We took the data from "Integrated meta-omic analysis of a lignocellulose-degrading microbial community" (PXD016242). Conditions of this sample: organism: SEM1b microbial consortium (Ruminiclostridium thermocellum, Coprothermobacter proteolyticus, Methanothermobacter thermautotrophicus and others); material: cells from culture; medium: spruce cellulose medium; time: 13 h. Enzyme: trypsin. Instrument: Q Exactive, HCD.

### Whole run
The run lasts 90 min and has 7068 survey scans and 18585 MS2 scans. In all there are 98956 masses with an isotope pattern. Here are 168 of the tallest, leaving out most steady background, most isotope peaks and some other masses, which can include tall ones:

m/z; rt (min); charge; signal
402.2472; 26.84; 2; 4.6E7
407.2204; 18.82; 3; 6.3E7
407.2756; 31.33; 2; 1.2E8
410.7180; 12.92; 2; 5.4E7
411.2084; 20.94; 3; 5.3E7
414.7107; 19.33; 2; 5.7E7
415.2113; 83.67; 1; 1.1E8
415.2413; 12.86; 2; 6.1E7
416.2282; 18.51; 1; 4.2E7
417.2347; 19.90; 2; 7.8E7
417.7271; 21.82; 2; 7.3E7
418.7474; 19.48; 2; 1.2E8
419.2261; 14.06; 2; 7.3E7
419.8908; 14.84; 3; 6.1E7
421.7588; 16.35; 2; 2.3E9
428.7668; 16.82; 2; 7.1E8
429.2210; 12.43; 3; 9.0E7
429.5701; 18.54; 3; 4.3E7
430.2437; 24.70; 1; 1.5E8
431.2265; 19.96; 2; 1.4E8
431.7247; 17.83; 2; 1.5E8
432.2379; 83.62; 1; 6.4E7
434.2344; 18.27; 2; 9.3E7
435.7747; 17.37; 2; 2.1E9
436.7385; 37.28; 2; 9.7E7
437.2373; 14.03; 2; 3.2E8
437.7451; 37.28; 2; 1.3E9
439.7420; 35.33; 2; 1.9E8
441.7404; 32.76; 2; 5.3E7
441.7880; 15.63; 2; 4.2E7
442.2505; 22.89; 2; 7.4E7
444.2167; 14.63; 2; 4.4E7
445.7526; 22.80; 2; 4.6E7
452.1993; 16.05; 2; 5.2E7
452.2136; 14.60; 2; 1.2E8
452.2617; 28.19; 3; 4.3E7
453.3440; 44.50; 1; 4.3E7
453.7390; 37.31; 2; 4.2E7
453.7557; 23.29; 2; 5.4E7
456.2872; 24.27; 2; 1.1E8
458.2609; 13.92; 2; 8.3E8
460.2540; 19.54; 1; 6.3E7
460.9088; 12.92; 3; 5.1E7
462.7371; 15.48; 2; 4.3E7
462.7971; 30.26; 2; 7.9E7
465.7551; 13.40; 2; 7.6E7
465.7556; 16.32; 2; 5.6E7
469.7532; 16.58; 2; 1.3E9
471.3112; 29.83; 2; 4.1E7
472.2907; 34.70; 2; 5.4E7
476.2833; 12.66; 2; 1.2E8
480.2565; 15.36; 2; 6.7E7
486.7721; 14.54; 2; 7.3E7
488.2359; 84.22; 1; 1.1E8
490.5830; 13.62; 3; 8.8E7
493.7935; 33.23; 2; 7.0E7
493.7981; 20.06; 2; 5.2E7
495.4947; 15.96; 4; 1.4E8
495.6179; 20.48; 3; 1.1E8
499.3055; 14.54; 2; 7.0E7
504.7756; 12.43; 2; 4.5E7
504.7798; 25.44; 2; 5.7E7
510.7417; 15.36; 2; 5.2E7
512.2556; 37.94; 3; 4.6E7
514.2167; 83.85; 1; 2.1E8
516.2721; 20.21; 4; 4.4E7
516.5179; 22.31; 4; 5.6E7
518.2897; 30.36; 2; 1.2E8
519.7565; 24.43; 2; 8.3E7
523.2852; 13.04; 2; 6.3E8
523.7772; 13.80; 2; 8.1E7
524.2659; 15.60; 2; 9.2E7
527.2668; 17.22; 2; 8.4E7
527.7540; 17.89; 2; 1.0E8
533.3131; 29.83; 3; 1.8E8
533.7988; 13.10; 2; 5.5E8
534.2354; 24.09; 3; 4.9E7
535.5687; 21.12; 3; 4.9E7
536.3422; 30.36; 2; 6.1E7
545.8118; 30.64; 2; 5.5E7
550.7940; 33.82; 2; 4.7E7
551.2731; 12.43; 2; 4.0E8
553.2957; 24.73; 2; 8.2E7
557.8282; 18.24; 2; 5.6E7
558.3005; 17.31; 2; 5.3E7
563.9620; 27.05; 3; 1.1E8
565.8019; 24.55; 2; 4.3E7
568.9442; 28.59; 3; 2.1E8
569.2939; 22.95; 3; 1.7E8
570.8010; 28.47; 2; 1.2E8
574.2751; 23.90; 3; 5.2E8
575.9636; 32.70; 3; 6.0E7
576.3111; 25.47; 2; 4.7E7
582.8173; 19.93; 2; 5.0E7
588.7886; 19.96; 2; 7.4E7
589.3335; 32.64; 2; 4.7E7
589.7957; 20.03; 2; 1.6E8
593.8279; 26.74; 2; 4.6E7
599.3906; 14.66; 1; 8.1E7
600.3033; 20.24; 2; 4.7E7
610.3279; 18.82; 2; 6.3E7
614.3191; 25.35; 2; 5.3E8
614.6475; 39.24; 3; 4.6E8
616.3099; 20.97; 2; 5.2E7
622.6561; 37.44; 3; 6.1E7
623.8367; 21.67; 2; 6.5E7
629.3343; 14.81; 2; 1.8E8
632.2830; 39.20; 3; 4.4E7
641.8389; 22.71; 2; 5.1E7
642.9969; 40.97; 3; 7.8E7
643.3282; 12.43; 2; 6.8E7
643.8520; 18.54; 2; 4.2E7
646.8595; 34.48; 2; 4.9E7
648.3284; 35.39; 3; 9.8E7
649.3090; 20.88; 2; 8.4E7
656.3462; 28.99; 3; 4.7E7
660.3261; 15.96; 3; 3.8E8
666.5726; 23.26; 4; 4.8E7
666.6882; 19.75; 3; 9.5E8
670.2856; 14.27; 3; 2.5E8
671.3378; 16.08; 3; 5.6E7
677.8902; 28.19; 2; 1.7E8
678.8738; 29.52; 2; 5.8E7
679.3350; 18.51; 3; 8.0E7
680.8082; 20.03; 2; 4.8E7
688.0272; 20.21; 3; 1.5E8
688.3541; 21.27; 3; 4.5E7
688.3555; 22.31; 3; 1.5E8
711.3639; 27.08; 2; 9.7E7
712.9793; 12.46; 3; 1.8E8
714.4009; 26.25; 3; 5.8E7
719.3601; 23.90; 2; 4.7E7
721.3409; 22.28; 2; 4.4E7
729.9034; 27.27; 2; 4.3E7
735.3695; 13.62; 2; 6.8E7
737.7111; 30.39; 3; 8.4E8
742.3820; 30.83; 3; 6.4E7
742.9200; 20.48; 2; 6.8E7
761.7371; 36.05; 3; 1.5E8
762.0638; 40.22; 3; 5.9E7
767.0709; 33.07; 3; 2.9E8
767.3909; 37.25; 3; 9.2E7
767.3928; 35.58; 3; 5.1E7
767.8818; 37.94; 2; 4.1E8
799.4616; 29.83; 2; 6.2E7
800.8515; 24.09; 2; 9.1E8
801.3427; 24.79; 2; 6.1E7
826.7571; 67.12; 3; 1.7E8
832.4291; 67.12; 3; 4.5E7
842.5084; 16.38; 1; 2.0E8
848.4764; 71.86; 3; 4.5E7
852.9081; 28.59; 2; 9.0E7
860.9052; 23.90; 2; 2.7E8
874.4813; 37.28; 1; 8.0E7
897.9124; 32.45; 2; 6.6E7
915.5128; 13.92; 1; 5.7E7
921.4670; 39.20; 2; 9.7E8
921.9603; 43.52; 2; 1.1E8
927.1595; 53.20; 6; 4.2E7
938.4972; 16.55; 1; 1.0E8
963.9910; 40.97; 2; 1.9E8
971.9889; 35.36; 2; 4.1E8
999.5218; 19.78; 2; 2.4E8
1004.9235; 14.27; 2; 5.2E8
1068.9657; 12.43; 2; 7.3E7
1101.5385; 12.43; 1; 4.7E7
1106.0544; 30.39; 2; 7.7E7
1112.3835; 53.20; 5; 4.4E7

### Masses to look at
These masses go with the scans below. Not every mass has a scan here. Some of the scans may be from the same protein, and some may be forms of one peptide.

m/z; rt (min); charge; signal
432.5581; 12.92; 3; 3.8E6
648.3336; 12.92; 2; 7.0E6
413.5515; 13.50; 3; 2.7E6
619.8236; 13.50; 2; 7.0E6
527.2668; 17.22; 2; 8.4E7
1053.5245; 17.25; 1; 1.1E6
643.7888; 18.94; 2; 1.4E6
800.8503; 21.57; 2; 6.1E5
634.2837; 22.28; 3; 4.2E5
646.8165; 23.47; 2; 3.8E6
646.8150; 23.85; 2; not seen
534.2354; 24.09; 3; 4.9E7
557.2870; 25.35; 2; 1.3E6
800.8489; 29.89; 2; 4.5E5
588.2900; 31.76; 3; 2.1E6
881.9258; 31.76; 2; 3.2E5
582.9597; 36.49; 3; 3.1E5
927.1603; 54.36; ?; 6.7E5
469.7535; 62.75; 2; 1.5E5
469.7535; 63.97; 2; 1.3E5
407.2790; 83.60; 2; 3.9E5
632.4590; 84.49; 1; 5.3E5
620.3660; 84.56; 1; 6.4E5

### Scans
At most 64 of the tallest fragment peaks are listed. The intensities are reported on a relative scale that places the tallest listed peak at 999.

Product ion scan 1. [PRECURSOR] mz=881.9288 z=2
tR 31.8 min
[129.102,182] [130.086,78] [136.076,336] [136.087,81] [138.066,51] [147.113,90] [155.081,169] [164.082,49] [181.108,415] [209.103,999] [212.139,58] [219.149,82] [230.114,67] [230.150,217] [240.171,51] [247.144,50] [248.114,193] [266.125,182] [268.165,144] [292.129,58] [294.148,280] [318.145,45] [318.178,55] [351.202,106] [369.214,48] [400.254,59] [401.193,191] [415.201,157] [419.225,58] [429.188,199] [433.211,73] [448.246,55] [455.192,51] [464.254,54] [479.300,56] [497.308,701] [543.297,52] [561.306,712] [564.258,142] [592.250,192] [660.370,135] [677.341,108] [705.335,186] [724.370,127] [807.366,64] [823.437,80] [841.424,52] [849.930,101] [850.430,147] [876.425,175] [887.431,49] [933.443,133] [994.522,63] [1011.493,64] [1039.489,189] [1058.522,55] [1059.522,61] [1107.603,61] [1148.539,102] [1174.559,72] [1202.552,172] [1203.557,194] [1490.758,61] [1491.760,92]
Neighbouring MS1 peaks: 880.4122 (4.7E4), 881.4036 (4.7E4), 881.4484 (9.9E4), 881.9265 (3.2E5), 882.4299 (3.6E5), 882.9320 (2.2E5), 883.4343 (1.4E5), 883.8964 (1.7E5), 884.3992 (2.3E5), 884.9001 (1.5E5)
Fragment assignments: y1-H2O 129.102, y1-NH3 130.086, imm(Y) 136.076, y1 147.113, y2-CH4SO 230.150, int(PGL) 268.165, y2 294.148, int(YPG) 318.145, y4-CH4SO 400.254, int(PGLM[Oxidation]) 415.201, y4 464.254, y5-CH4SO 497.308, y5 561.306, y6-CH4SO 660.370, y6 724.370, y7-CH4SO 823.437, prec-CH4SO++ 849.930, prec-CH4SO++ 13C 850.430, b7 876.425, y7 887.431, a8 1011.493, b8 1039.489, a9 1174.559, b9 1202.552, b9 13C 1203.557
Proposed peptides: {"HIGYYIEYYPGLM[Oxidation]K": "90%"}
Protein: Prepilin-type N-terminal cleavage/methylation domain-containing protein (Cthe_1104, A3DEF7, Acetivibrio thermocellus)

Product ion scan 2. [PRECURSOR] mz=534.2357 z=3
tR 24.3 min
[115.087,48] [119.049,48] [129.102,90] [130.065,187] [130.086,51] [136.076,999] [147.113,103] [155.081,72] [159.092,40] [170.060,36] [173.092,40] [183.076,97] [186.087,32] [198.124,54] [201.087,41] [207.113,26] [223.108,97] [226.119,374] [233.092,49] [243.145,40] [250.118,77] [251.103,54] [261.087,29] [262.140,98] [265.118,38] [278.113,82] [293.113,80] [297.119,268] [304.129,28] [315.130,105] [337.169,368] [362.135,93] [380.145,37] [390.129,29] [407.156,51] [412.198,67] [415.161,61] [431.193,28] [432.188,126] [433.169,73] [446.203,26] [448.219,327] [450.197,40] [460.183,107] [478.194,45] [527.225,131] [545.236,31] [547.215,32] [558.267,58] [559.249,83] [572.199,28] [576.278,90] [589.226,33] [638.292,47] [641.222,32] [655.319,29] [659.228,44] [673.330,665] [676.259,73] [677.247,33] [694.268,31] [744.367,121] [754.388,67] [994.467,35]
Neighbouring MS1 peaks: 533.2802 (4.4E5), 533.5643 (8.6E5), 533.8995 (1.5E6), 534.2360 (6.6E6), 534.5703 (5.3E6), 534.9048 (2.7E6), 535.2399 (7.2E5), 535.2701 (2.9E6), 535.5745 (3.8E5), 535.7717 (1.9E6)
Fragment assignments: nothing assigned
Proposed peptides: none found

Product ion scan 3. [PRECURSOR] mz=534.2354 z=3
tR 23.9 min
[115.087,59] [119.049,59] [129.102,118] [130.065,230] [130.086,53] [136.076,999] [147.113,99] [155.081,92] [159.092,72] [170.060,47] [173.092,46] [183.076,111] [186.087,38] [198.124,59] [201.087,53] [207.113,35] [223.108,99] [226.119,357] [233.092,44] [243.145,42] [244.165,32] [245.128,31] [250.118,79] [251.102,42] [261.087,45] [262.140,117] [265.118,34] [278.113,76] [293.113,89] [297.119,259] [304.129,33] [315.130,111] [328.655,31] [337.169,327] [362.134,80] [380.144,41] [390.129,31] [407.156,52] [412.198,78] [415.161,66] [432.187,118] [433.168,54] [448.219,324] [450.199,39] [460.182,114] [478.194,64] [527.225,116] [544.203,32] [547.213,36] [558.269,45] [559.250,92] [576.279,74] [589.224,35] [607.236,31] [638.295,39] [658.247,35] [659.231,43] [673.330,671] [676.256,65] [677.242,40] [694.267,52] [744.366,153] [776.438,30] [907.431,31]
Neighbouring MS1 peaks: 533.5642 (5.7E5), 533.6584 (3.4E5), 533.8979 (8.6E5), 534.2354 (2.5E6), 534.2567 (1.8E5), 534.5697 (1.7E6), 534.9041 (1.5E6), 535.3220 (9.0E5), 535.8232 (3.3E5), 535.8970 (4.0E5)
Fragment assignments: nothing assigned
Proposed peptides: no confident match

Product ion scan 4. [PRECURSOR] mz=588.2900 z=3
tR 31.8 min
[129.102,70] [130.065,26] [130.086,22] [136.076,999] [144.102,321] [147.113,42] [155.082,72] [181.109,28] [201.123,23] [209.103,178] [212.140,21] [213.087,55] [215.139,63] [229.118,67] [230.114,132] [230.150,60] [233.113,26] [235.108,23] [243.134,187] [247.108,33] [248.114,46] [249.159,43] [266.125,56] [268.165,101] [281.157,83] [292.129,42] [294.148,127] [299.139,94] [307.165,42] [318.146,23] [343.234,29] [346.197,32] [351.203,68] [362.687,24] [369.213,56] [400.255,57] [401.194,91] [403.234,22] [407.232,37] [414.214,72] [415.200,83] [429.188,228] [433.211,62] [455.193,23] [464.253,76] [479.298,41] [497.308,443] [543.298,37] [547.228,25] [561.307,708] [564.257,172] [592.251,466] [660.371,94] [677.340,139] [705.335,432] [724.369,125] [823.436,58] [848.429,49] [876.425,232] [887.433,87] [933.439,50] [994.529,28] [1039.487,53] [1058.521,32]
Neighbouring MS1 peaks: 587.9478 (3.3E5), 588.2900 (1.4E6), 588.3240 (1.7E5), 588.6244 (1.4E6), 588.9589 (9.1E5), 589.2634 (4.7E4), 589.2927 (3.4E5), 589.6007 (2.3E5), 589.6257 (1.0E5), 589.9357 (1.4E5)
The same neutral mass as scan 1, at another charge and at about the same time. The peaks in common include that scan's b7, b8, y1, y2, y4, y5, y6 and y7.
Fragment assignments: y1-H2O 129.102, y1-NH3 130.086, imm(Y) 136.076, y1 147.113, y2-CH4SO 230.150, y5-CH4SO++ 249.159, int(PGL) 268.165, y5++ 281.157, y2 294.148, int(YPG) 318.146, y3-CH4SO 343.234, y6++ 362.687, y4-CH4SO 400.255, y3 407.232, int(PGLM[Oxidation]) 415.200, y4 464.253, y5-CH4SO 497.308, y5 561.307, y6-CH4SO 660.371, y6 724.369, y7-CH4SO 823.436, a7 848.429, b7 876.425, y7 887.433, b8 1039.487
Proposed peptides: {"HIGYYIEYYPGLM[Oxidation]K": "99%"}
Protein: Prepilin-type N-terminal cleavage/methylation domain-containing protein (Cthe_1104, A3DEF7, Acetivibrio thermocellus)

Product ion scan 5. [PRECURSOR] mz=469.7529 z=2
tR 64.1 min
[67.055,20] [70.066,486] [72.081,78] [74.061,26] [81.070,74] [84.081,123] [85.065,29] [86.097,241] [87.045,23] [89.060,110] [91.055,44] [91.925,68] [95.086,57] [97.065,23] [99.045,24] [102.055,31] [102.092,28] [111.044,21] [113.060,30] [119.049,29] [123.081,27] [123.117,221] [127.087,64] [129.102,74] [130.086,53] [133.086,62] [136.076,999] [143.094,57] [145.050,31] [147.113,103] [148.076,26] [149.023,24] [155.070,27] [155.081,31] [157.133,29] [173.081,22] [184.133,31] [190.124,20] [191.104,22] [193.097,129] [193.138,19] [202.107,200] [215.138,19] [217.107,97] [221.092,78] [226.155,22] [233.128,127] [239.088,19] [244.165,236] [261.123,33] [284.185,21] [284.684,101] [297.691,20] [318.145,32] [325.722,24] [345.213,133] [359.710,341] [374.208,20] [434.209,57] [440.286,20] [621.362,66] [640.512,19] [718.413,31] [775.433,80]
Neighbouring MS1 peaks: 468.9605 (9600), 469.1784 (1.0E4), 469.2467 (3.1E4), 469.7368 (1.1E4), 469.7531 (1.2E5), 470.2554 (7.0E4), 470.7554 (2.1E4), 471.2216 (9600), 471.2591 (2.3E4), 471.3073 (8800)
Fragment assignments: imm(P) 70.066, imm(T) 74.061, imm(K-NH3) 84.081, imm(L/I) 86.097, int(GP-CO) 127.087, y1-H2O 129.102, y1-NH3 130.086, imm(Y) 136.076, y1 147.113, int(GP) 155.081, a2 193.097, int(LT) 215.138, b2 221.092, y2-H2O 226.155, int(PY-CO) 233.128, y2 244.165, int(PY) 261.123, b3 318.145, y3 345.213, y6++ 359.710, int(PYL) 374.208, y4-H2O 440.286, y5 621.362, y6 718.413, y7 775.433
Proposed peptides: {"YGPYLTPK": "99%"}
Protein: Prepilin-type N-terminal cleavage/methylation domain-containing protein (Cthe_1104, A3DEF7, Acetivibrio thermocellus)

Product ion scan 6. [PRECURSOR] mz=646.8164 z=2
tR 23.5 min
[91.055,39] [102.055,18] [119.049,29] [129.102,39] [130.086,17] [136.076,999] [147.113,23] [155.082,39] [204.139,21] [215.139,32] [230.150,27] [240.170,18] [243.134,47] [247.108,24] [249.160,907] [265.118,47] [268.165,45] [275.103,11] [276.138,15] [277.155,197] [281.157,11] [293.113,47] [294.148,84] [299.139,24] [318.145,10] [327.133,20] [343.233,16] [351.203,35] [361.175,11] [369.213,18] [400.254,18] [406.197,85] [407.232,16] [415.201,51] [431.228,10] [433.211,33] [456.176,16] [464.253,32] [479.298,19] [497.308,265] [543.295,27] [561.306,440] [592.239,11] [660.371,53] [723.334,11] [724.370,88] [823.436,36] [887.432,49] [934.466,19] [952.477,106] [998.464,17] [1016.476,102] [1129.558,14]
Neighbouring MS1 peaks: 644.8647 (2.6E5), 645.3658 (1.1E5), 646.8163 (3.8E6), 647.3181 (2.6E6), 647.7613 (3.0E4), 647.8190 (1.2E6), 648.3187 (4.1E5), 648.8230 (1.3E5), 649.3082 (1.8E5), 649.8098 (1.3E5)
Against scan 1, this peptide measures about 470.22 Da lighter. Shared peaks include that scan's y1, y2, y4, y5, y6 and y7. Moved by the same mass: that scan's b7 to 406.197 (b3 here).
Fragment assignments: imm(E) 102.055, y1-H2O 129.102, y1-NH3 130.086, imm(Y) 136.076, y1 147.113, int(PG) 155.082, int(IE-CO) 215.139, y2-CH4SO 230.150, int(IE) 243.134, a2 249.160, int(EY-CO) 265.118, int(PGL) 268.165, int(EY-H2O) 275.103, y2-H2O 276.138, b2 277.155, y5++ 281.157, int(EY) 293.113, y2 294.148, int(YY-CO) 299.139, int(YPG) 318.145, int(YY) 327.133, y3-CH4SO 343.233, y4-CH4SO 400.254, b3 406.197, y3 407.232, int(PGLM[Oxidation]) 415.201, int(YPGL) 431.228, int(EYY) 456.176, y4 464.253, y5-CH4SO 497.308, y5 561.306, y6-CH4SO 660.371, y6 724.370, y7-CH4SO 823.436, y7 887.432, y8-CH4SO 952.477, y8-H2O 998.464, y8 1016.476, y9 1129.558
Proposed peptides: {"YIEYYPGLM[Oxidation]K": "99%"}
Protein: Prepilin-type N-terminal cleavage/methylation domain-containing protein (Cthe_1104, A3DEF7, Acetivibrio thermocellus)

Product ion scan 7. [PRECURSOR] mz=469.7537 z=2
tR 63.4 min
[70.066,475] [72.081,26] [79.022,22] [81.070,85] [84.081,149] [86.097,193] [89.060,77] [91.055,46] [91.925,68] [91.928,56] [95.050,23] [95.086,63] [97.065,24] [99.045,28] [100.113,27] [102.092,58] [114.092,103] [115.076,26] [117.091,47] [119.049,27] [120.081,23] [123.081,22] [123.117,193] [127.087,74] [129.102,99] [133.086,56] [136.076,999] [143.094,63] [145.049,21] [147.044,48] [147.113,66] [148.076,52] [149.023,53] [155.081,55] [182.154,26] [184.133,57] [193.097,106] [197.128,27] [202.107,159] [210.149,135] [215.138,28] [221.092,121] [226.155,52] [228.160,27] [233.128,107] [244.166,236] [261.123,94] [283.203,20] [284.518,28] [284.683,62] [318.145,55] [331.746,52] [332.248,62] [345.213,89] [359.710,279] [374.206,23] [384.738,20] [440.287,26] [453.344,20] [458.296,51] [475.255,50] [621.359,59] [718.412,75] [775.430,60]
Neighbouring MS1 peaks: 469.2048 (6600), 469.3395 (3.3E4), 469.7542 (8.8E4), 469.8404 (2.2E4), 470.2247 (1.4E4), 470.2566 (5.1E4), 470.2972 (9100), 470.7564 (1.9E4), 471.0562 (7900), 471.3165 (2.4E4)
The same precursor as scan 5. Recurring here: scan 5's b3, y1, y2, y3, y5, y6, y6++ and y7.
Fragment assignments: imm(P) 70.066, imm(K-NH3) 84.081, imm(L/I) 86.097, int(GP-CO) 127.087, y1-H2O 129.102, imm(Y) 136.076, y1 147.113, int(GP) 155.081, a2 193.097, int(LT-H2O) 197.128, int(LT) 215.138, b2 221.092, y2-H2O 226.155, int(PY-CO) 233.128, y2 244.166, int(PY) 261.123, b3 318.145, y3 345.213, y6++ 359.710, int(PYL) 374.206, y4-H2O 440.287, y4 458.296, int(PYLT) 475.255, y5 621.359, y6 718.412, y7 775.430
Proposed peptides: {"YGPYLTPK": "99%"}
Protein: Prepilin-type N-terminal cleavage/methylation domain-containing protein (Cthe_1104, A3DEF7, Acetivibrio thermocellus)

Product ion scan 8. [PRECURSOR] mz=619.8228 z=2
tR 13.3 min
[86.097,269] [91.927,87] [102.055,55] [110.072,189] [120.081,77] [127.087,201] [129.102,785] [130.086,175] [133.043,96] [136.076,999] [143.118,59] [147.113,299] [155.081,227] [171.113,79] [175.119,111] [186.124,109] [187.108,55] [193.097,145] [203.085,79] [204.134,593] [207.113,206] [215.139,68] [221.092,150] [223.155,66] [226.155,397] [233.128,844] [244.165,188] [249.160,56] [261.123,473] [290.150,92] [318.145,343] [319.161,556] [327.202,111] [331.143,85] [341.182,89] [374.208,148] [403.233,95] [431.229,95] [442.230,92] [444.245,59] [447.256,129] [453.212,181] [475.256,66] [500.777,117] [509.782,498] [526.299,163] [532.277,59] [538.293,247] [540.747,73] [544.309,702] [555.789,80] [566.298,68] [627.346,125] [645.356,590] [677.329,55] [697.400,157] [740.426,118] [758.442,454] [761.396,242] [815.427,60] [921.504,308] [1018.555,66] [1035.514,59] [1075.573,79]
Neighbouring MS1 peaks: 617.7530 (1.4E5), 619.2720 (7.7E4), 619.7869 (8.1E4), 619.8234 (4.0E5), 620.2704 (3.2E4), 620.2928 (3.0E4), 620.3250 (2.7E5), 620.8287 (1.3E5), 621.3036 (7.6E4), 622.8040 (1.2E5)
Relative to scan 7, the neutral mass is about 300.14 Da heavier. Shared peaks include scan 7's b2, b3 and y1. Moved by the same mass: scan 7's y2 to 544.309 (y5 here), y3 to 645.356 (y6 here), y4 to 758.442 (y7 here), y5 to 921.504 (y8 here), y6 to 1018.555 (y9 here).
Fragment assignments: imm(L/I) 86.097, int(GP-CO) 127.087, y1-H2O 129.102, y1-NH3 130.086, imm(Y) 136.076, y1 147.113, int(GP) 155.081, y2-H2O 186.124, y2-NH3 187.108, a2 193.097, y2 204.134, int(LT) 215.139, b2 221.092, int(PK) 226.155, int(PY-CO) 233.128, int(PY) 261.123, a3 290.150, b3 318.145, y3 319.161, int(TPK) 327.202, int(PKD) 341.182, int(PYL) 374.208, int(GPYL) 431.229, int(TPKD) 442.230, y4 447.256, int(PYLT) 475.256, y9-H2O++ 500.777, y9++ 509.782, y5-H2O 526.299, y10++ 538.293, y5 544.309, y6-H2O 627.346, y6 645.356, b6-H2O 677.329, y7-H2O 740.426, y7 758.442, y8 921.504, y9 1018.555, b9 1035.514, y10 1075.573
Proposed peptides: {"YGPYLTPKDGK": "99%"}
Protein: Prepilin-type N-terminal cleavage/methylation domain-containing protein (Cthe_1104, A3DEF7, Acetivibrio thermocellus)

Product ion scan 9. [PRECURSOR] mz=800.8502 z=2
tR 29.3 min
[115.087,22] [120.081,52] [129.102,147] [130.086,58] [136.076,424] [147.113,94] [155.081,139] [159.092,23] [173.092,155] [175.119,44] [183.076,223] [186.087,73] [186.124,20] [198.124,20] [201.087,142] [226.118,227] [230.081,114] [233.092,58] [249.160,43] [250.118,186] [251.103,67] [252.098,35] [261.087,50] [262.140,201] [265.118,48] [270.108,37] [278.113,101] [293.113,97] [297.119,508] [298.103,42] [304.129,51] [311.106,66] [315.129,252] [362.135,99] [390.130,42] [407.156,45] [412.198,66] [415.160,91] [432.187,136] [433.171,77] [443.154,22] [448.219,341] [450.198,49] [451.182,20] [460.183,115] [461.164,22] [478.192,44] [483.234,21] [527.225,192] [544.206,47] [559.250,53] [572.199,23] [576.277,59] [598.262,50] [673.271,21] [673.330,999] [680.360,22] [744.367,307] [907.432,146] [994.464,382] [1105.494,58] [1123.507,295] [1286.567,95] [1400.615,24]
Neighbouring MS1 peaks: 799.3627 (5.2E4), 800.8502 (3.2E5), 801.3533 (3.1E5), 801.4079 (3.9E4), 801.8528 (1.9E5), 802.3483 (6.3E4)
Fragment assignments: nothing assigned
Proposed peptides: no confident match

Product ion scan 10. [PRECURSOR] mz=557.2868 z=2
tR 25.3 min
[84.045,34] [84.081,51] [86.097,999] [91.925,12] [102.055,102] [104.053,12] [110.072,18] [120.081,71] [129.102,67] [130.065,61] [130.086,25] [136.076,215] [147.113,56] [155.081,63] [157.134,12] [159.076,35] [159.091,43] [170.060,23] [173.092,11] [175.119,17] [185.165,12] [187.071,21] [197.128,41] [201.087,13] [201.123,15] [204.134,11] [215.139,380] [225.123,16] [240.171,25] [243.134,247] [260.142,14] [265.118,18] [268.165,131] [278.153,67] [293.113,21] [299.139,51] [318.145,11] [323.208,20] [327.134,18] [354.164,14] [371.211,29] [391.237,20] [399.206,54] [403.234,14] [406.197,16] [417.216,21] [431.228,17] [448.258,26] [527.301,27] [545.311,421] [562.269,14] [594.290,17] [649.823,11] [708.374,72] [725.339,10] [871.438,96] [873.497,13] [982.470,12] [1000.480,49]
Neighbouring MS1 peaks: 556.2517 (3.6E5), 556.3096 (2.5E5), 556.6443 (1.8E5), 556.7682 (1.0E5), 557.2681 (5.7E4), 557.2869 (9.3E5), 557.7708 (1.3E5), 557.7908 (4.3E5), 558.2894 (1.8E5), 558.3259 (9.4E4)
Compared with scan 6, this peptide measures about 179.06 Da lighter. Shared peaks include scan 6's y1. Shifted by that mass: that scan's y6 to 545.311 (y5 here), y7 to 708.374 (y6 here).
Fragment assignments: imm(E-H2O) 84.045, imm(K-NH3) 84.081, imm(L/I) 86.097, imm(E) 102.055, imm(M) 104.053, y1-H2O 129.102, y1-NH3 130.086, imm(Y) 136.076, y1 147.113, int(PG) 155.081, a2 215.139, b2-H2O 225.123, b2 243.134, y2-H2O 260.142, int(EY-CO) 265.118, int(PGL) 268.165, y2 278.153, int(EY) 293.113, int(YY-CO) 299.139, int(YPG) 318.145, int(YY) 327.134, y3 391.237, int(PGLM) 399.206, b3 406.197, y4-NH3 431.228, y4 448.258, y5 545.311, y6 708.374, y7 871.438, y8-H2O 982.470, y8 1000.480
Proposed peptides: {"IEYYPGLMK": "99%"}
Protein: Prepilin-type N-terminal cleavage/methylation domain-containing protein (Cthe_1104, A3DEF7, Acetivibrio thermocellus)

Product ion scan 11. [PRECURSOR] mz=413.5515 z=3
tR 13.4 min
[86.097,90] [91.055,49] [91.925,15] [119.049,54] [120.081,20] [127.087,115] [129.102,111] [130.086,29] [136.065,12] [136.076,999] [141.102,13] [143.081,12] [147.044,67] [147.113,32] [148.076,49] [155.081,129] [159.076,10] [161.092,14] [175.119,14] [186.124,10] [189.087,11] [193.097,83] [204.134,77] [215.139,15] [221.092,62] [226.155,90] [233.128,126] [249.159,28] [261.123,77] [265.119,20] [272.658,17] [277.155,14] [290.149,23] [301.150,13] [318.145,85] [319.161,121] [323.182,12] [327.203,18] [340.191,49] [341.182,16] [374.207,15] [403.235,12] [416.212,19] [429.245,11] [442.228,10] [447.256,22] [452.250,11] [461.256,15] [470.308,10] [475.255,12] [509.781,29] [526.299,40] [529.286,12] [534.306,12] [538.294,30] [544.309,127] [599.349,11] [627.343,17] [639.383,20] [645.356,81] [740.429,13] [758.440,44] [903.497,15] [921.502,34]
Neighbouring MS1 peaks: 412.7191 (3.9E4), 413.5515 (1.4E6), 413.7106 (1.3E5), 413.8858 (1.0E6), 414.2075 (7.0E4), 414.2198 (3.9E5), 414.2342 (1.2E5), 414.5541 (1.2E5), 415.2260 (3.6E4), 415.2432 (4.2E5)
The same neutral mass as scan 8, at another charge and at about the same time. Recurring here: scan 8's y3, y4, y5, y6, y7, y8, y9++ and y10++.
Fragment assignments: imm(L/I) 86.097, int(GP-CO) 127.087, y1-H2O 129.102, y1-NH3 130.086, imm(Y) 136.076, y1 147.113, int(GP) 155.081, y2-H2O 186.124, a2 193.097, y2 204.134, int(LT) 215.139, b2 221.092, int(PK) 226.155, int(PY-CO) 233.128, int(YL-CO) 249.159, int(PY) 261.123, y5++ 272.658, int(YL) 277.155, a3 290.149, y3-H2O 301.150, b3 318.145, y3 319.161, y6++ 323.182, int(TPK) 327.203, y9+++ 340.191, int(PKD) 341.182, int(PYL) 374.207, y4-H2O 429.245, int(TPKD) 442.228, y4 447.256, y8-H2O++ 452.250, y8++ 461.256, int(PYLT) 475.255, y9++ 509.781, y5-H2O 526.299, y10-H2O++ 529.286, y10++ 538.294, y5 544.309, y6-H2O 627.343, y6 645.356, y7-H2O 740.429, y7 758.440, y8-H2O 903.497, y8 921.502
Proposed peptides: {"YGPYLTPKDGK": "99%"}
Protein: Prepilin-type N-terminal cleavage/methylation domain-containing protein (Cthe_1104, A3DEF7, Acetivibrio thermocellus)

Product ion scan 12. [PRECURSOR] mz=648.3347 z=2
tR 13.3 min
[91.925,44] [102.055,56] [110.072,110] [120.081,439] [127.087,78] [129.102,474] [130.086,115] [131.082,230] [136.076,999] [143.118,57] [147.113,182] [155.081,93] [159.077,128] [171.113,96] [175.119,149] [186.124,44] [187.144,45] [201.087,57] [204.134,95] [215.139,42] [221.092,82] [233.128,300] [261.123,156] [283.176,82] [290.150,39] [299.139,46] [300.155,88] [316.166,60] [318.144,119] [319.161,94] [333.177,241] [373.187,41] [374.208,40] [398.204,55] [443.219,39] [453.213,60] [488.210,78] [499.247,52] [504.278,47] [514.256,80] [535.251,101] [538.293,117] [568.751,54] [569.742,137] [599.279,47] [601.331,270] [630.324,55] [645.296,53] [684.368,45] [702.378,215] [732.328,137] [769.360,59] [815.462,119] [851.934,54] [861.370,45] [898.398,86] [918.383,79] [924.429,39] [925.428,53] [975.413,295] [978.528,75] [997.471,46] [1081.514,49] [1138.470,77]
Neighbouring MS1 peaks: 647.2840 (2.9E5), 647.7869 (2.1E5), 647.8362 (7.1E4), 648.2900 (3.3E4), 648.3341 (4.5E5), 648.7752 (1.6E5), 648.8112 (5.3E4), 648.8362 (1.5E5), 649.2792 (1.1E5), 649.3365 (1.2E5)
Against scan 11, the neutral mass is about 57.02 Da heavier. Shared peaks include scan 11's b2, b3, y1, y2 and y3. Shifted by that mass: scan 11's y4 to 504.278, y5 to 601.331, y6 to 702.378, y7 to 815.462, y8 to 978.528.
Fragment assignments: y1-H2O 129.102, y1-NH3 130.086, imm(Y) 136.076, y1 147.113, y2-H2O 186.124, y2 204.134, b2 221.092, a3 290.150, b3 318.144, y3 319.161, int(PYL) 374.208, int(PK[Carbamidomethyl]D) 398.204, y4 504.278, y9++ 538.293, y5 601.331, y6-H2O 684.368, y6 702.378, y7 815.462, y8 978.528
Proposed peptides: {"YGPYLTPK[Carbamidomethyl]DGK": "75%"}
Protein: Prepilin-type N-terminal cleavage/methylation domain-containing protein (Cthe_1104, A3DEF7, Acetivibrio thermocellus), if the peptide is right

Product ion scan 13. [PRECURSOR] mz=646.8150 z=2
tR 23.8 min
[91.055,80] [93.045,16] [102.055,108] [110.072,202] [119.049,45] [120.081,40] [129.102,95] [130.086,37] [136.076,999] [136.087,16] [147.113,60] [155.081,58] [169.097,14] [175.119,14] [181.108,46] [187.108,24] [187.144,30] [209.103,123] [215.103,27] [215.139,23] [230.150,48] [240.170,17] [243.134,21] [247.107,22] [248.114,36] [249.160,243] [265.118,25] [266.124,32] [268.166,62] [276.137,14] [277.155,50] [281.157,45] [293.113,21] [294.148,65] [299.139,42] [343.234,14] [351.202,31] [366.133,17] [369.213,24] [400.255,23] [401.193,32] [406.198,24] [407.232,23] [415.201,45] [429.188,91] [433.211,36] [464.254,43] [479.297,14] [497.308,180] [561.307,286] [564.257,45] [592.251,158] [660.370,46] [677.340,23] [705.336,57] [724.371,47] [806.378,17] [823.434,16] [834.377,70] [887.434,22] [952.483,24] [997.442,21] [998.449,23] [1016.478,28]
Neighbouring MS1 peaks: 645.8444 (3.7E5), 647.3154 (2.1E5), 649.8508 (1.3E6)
Same precursor as scan 6 and at about the same time. Shared peaks include that scan's y2, y3, y4, y5, y5++, y6, y7 and y8.
Fragment assignments: imm(E) 102.055, y1-H2O 129.102, y1-NH3 130.086, imm(Y) 136.076, y1 147.113, int(PG) 155.081, int(IE-CO) 215.139, y2-CH4SO 230.150, int(IE) 243.134, a2 249.160, int(EY-CO) 265.118, int(PGL) 268.166, y2-H2O 276.137, b2 277.155, y5++ 281.157, int(EY) 293.113, y2 294.148, y3-CH4SO 343.234, y4-CH4SO 400.255, b3 406.198, y3 407.232, int(PGLM[Oxidation]) 415.201, y4 464.254, y5-CH4SO 497.308, y5 561.307, y6-CH4SO 660.370, y6 724.371, y7-CH4SO 823.434, y7 887.434, y8-CH4SO 952.483, y8 1016.478
Proposed peptides: {"YIEYYPGLM[Oxidation]K": "99%"}
Protein: Prepilin-type N-terminal cleavage/methylation domain-containing protein (Cthe_1104, A3DEF7, Acetivibrio thermocellus)

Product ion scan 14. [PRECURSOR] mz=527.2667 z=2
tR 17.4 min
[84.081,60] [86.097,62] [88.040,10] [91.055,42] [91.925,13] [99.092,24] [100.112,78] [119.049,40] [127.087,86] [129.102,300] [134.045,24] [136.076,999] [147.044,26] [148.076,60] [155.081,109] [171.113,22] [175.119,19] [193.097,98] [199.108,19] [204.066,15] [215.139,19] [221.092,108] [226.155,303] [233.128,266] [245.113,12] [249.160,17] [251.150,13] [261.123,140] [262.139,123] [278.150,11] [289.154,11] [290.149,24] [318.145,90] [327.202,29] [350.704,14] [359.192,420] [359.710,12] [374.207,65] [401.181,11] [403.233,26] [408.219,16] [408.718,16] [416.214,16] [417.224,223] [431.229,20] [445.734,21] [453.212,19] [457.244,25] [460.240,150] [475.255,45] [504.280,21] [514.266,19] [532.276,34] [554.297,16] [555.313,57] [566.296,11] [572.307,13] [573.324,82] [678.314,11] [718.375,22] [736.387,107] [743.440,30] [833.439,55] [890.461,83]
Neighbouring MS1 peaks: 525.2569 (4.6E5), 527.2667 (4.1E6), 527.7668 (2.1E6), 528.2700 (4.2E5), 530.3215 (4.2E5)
Against scan 7, the neutral mass is about 115.03 Da heavier. Recurring here: that scan's b2 and b3. Shifted by that mass: scan 7's y1 to 262.139 (y2 here), y2 to 359.192 (y3 here), y3 to 460.240 (y4 here), y4 to 573.324 (y5 here), y5 to 736.387 (y6 here).
Fragment assignments: imm(K-NH3) 84.081, imm(L/I) 86.097, imm(D) 88.040, int(GP-CO) 127.087, y1 134.045, imm(Y) 136.076, int(GP) 155.081, int(TP-CO) 171.113, a2 193.097, int(TP) 199.108, int(LT) 215.139, b2 221.092, int(PK) 226.155, int(PY-CO) 233.128, y2-NH3 245.113, int(PY) 261.123, y2 262.139, a3 290.149, b3 318.145, int(TPK) 327.202, y3 359.192, int(PYL) 374.207, y7-H2O++ 408.219, y7-H2O++ 13C 408.718, y7++ 417.224, int(GPYL) 431.229, y8++ 445.734, y4 460.240, int(PYLT) 475.255, y5-H2O 555.313, int(PYLTP) 572.307, y5 573.324, y6-H2O 718.375, y6 736.387, y7 833.439, y8 890.461
Proposed peptides: {"YGPYLTPKD": "99%"}
Protein: Prepilin-type N-terminal cleavage/methylation domain-containing protein (Cthe_1104, A3DEF7, Acetivibrio thermocellus)

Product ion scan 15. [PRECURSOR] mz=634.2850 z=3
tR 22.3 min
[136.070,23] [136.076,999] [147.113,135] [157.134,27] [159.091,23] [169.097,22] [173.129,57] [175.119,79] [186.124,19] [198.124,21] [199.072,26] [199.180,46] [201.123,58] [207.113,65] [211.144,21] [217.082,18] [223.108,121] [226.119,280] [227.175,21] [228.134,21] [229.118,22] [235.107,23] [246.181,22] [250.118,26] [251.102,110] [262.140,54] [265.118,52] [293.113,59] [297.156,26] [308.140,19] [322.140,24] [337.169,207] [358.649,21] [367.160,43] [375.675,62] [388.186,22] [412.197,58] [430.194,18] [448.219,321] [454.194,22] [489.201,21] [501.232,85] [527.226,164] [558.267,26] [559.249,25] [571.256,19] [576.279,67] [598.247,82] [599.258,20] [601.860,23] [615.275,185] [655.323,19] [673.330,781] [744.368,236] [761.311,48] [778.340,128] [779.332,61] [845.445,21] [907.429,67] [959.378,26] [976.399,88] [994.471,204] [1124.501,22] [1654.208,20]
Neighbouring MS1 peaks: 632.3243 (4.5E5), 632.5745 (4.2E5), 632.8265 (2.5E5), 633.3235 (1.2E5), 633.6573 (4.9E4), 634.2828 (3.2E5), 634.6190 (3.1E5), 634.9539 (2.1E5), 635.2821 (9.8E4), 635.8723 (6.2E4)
Fragment assignments: nothing assigned
Proposed peptides: no peptide assigned

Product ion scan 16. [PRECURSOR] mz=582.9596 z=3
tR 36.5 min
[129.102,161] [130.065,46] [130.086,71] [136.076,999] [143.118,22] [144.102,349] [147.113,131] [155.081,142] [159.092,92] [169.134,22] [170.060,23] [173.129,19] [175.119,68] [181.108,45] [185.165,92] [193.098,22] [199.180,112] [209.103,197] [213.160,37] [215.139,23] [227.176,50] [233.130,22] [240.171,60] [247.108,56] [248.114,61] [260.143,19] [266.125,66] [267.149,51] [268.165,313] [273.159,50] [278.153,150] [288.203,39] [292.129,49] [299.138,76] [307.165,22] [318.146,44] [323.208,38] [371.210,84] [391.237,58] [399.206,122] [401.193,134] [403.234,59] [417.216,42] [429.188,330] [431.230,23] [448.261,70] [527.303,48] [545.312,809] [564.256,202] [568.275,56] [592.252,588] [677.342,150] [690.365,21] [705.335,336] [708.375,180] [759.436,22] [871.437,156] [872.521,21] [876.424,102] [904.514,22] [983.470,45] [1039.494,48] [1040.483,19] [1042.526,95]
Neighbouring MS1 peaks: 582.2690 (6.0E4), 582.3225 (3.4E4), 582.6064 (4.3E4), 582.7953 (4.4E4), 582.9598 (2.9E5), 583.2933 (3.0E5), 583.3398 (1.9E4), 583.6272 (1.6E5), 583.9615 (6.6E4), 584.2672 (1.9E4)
Relative to scan 1, this peptide measures about 15.99 Da lighter. Recurring here: scan 1's b7, b8 and y1. Shifted by that mass: that scan's y4 to 448.261, y5 to 545.312, y6 to 708.375, y7 to 871.437.
Fragment assignments: y1-H2O 129.102, y1-NH3 130.086, imm(Y) 136.076, y1 147.113, y2-H2O 260.143, int(PGL) 268.165, y5++ 273.159, y2 278.153, int(YPG) 318.146, y3 391.237, int(PGLM) 399.206, y4-NH3 431.230, y4 448.261, y5 545.312, y6 708.375, y7 871.437, b7 876.424, b8 1039.494
Proposed peptides: {"HIGYYIEYYPGLMK": "99%"}
Protein: Prepilin-type N-terminal cleavage/methylation domain-containing protein (Cthe_1104, A3DEF7, Acetivibrio thermocellus)

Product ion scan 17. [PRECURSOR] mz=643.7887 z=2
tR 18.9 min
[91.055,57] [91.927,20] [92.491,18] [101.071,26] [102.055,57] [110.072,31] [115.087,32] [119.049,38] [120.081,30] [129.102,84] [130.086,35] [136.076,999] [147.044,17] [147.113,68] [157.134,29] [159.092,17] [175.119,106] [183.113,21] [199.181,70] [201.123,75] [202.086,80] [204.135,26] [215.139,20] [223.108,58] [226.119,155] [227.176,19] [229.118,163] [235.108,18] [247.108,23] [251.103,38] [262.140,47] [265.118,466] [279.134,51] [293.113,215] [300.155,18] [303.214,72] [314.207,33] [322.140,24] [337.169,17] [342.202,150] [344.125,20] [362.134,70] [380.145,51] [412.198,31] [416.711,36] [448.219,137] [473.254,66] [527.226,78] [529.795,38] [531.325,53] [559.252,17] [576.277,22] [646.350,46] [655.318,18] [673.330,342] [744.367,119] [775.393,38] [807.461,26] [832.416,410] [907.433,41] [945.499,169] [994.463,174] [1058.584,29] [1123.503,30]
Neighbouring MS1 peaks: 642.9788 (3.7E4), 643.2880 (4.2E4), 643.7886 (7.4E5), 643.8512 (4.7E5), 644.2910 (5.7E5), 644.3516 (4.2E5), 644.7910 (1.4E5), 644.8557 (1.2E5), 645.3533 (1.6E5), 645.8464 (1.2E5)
Fragment assignments: imm(Q) 101.071, imm(E) 102.055, y1-H2O 129.102, y1-NH3 130.086, imm(Y) 136.076, y1 147.113, imm(W) 159.092, int(SY-CO) 223.108, int(PQ) 226.119, int(YA) 235.108, int(SY) 251.103, y2 262.140, a2 265.118, b2 293.113, int(SYA) 322.140, y5++ 337.169, b3-H2O 362.134, b3 380.145, int(PQW) 412.198, y3 448.219, int(PQWD) 527.226, y4-NH3 559.252, y4 576.277, y5-H2O 655.318, y5 673.330, y6 744.367, y7 907.433, y8 994.463, y9 1123.503
Proposed peptides: {"YESYAPQWDK": "99%"}
Protein: Prepilin-type N-terminal cleavage/methylation domain-containing protein (Cthe_1104, A3DEF7, Acetivibrio thermocellus)

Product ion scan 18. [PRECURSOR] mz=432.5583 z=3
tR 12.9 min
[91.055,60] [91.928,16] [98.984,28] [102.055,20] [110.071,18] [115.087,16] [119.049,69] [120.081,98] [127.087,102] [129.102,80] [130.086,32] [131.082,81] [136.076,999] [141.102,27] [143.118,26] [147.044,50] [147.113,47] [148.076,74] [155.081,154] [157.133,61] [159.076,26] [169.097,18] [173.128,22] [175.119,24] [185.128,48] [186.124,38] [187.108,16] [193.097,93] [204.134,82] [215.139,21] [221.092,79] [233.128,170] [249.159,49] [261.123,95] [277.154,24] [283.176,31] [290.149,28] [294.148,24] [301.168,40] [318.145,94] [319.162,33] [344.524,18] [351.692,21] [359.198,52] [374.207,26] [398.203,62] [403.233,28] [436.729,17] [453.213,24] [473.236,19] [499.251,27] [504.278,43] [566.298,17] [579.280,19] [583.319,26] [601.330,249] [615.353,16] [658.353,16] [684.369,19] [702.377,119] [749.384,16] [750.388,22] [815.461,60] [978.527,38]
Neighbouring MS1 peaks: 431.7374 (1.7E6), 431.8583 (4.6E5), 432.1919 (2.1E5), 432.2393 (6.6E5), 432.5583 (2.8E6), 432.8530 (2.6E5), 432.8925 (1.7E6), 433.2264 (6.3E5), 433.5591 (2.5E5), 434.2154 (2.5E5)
Against scan 11, this peptide measures about 57.02 Da heavier. The peaks in common include that scan's b2, b3, y1, y2 and y3. Moved by the same mass, divided by the ion's charge: that scan's y4 to 504.278, y5 to 601.330, y5++ to 301.168, y6 to 702.377, y6++ to 351.692.
Fragment assignments: int(GP-CO) 127.087, y1-H2O 129.102, y1-NH3 130.086, imm(Y) 136.076, y1 147.113, int(GP) 155.081, y2-H2O 186.124, y2-NH3 187.108, a2 193.097, y2 204.134, int(LT) 215.139, b2 221.092, int(PY-CO) 233.128, int(YL-CO) 249.159, int(PY) 261.123, int(YL) 277.154, int(PK[Carbamidomethyl]) 283.176, a3 290.149, y5++ 301.168, b3 318.145, y3 319.162, y6++ 351.692, y9+++ 359.198, int(PYL) 374.207, int(PK[Carbamidomethyl]D) 398.203, int(TPK[Carbamidomethyl]D) 499.251, y4 504.278, y5-H2O 583.319, y5 601.330, y6-H2O 684.369, y6 702.377, y7 815.461, y8 978.527
Proposed peptides: {"YGPYLTPK[Carbamidomethyl]DGK": "90%"}
Protein: Prepilin-type N-terminal cleavage/methylation domain-containing protein (Cthe_1104, A3DEF7, Acetivibrio thermocellus)

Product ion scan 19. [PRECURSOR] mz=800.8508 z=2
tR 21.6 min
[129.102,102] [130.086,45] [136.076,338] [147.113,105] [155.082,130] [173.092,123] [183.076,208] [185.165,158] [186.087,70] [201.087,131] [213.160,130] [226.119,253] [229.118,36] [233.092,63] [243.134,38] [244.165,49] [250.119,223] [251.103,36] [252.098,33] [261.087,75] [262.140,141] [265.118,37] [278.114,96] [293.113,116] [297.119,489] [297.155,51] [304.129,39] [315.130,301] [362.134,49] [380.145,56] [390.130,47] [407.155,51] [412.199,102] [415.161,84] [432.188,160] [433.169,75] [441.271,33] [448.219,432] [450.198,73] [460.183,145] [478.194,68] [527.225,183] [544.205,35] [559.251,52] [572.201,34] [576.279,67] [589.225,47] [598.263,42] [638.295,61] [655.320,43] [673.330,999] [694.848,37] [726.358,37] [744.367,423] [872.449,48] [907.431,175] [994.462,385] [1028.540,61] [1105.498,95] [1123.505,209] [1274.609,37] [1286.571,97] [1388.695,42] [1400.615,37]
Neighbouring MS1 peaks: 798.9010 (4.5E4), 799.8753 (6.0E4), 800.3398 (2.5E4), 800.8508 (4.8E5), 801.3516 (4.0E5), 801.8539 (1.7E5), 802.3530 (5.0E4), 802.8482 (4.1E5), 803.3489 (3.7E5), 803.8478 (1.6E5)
Fragment assignments: nothing assigned
Proposed peptides: none found

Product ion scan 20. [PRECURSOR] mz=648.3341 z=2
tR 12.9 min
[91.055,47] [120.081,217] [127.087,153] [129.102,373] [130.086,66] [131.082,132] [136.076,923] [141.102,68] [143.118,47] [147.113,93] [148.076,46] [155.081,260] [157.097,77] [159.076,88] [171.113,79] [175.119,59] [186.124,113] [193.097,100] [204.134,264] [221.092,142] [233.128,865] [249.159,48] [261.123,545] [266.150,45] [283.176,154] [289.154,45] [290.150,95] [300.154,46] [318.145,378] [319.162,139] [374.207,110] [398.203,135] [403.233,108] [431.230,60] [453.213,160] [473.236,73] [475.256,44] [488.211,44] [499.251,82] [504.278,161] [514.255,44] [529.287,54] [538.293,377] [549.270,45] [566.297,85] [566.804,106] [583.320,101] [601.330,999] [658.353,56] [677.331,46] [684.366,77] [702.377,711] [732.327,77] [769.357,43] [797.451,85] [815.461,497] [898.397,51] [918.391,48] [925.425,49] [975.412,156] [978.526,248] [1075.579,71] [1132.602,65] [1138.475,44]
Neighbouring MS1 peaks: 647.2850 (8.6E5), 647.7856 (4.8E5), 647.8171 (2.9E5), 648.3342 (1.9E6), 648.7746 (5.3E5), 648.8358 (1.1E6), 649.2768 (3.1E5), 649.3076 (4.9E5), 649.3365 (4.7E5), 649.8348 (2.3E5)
Same neutral mass as scan 18, in a different charge state and at about the same time. Shared peaks include scan 18's y1, y2, y3, y4, y5, y6, y7 and y8.
Fragment assignments: int(GP-CO) 127.087, y1-H2O 129.102, y1-NH3 130.086, imm(Y) 136.076, y1 147.113, int(GP) 155.081, y2-H2O 186.124, a2 193.097, y2 204.134, b2 221.092, int(PY-CO) 233.128, int(PY) 261.123, int(PK[Carbamidomethyl]) 283.176, a3 290.150, b3 318.145, y3 319.162, int(PYL) 374.207, int(PK[Carbamidomethyl]D) 398.203, int(GPYL) 431.230, int(PYLT) 475.256, int(TPK[Carbamidomethyl]D) 499.251, y4 504.278, y9-H2O++ 529.287, y9++ 538.293, y10++ 566.804, y5-H2O 583.320, y5 601.330, b6-H2O 677.331, y6-H2O 684.366, y6 702.377, y7-H2O 797.451, y7 815.461, y8 978.526, y9 1075.579, y10 1132.602
Proposed peptides: {"YGPYLTPK[Carbamidomethyl]DGK": "75%"}
Protein: Prepilin-type N-terminal cleavage/methylation domain-containing protein (Cthe_1104, A3DEF7, Acetivibrio thermocellus), if the peptide is right

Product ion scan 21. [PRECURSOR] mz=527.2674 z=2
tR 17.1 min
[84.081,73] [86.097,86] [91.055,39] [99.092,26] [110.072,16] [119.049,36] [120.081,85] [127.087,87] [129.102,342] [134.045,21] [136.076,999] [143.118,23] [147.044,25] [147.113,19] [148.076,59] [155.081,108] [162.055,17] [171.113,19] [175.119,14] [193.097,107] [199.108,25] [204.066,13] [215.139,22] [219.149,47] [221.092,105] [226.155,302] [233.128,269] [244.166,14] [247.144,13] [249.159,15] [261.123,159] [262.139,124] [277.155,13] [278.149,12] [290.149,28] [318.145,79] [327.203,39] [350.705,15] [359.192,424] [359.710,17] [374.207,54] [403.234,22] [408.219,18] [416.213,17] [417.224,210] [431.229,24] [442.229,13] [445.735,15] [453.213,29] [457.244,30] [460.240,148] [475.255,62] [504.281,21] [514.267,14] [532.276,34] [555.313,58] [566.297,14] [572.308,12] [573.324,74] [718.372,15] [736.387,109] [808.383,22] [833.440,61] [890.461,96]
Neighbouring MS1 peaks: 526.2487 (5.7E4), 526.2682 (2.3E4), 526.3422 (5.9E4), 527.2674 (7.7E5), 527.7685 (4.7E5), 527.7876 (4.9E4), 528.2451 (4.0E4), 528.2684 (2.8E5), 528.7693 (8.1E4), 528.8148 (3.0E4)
The same precursor as scan 14 and at about the same time. Shared peaks include scan 14's y3, y4, y5, y6, y7, y7++, y8 and y8++.
Fragment assignments: imm(K-NH3) 84.081, imm(L/I) 86.097, int(GP-CO) 127.087, y1 134.045, imm(Y) 136.076, int(GP) 155.081, int(TP-CO) 171.113, a2 193.097, int(TP) 199.108, int(LT) 215.139, b2 221.092, int(PK) 226.155, int(PY-CO) 233.128, int(YL-CO) 249.159, int(PY) 261.123, y2 262.139, int(YL) 277.155, a3 290.149, b3 318.145, int(TPK) 327.203, y3 359.192, int(PYL) 374.207, y7-H2O++ 408.219, y7++ 417.224, int(GPYL) 431.229, y4-H2O 442.229, y8++ 445.735, y4 460.240, int(PYLT) 475.255, y5-H2O 555.313, int(PYLTP) 572.308, y5 573.324, y6-H2O 718.372, y6 736.387, y7 833.440, y8 890.461
Proposed peptides: {"YGPYLTPKD": "99%"}
Protein: Prepilin-type N-terminal cleavage/methylation domain-containing protein (Cthe_1104, A3DEF7, Acetivibrio thermocellus)

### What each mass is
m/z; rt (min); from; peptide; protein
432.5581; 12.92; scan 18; YGPYLTPK[Carbamidomethyl]DGK; Prepilin-type N-terminal cleavage/methylation domain-containing protein (A3DEF7)
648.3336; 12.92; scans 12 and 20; YGPYLTPK[Carbamidomethyl]DGK (uncertain); Prepilin-type N-terminal cleavage/methylation domain-containing protein (A3DEF7), if the peptide is right
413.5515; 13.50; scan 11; YGPYLTPKDGK; Prepilin-type N-terminal cleavage/methylation domain-containing protein (A3DEF7)
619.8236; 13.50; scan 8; YGPYLTPKDGK; Prepilin-type N-terminal cleavage/methylation domain-containing protein (A3DEF7)
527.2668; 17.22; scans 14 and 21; YGPYLTPKD; Prepilin-type N-terminal cleavage/methylation domain-containing protein (A3DEF7)
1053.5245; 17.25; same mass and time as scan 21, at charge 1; YGPYLTPKD; Prepilin-type N-terminal cleavage/methylation domain-containing protein (A3DEF7)
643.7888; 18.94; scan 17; YESYAPQWDK; Prepilin-type N-terminal cleavage/methylation domain-containing protein (A3DEF7)
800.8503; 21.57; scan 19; unassigned; -
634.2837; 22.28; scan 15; unassigned; -
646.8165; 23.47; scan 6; YIEYYPGLM[Oxidation]K; Prepilin-type N-terminal cleavage/methylation domain-containing protein (A3DEF7)
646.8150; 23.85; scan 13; YIEYYPGLM[Oxidation]K; Prepilin-type N-terminal cleavage/methylation domain-containing protein (A3DEF7)
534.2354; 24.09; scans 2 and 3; unassigned; -
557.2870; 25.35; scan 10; IEYYPGLMK; Prepilin-type N-terminal cleavage/methylation domain-containing protein (A3DEF7)
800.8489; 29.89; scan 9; unassigned; -
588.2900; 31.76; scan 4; HIGYYIEYYPGLM[Oxidation]K; Prepilin-type N-terminal cleavage/methylation domain-containing protein (A3DEF7)
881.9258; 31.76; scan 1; HIGYYIEYYPGLM[Oxidation]K; Prepilin-type N-terminal cleavage/methylation domain-containing protein (A3DEF7)
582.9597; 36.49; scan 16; HIGYYIEYYPGLMK; Prepilin-type N-terminal cleavage/methylation domain-containing protein (A3DEF7)
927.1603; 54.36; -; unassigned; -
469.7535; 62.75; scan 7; YGPYLTPK; Prepilin-type N-terminal cleavage/methylation domain-containing protein (A3DEF7)
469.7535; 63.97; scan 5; YGPYLTPK; Prepilin-type N-terminal cleavage/methylation domain-containing protein (A3DEF7)
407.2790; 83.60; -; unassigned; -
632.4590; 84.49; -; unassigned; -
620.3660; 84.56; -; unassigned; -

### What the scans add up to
- Scans 1, 4, 5, 6, 7, 8, 10, 11, 13, 14, 16, 17, 18 and 21: 7 peptides of Prepilin-type N-terminal cleavage/methylation domain-containing protein (Cthe_1104, A3DEF7, Acetivibrio thermocellus). These scans cover residues 119-129 and 133-156 of its 176 residues. Scans 12 and 20 may belong here too.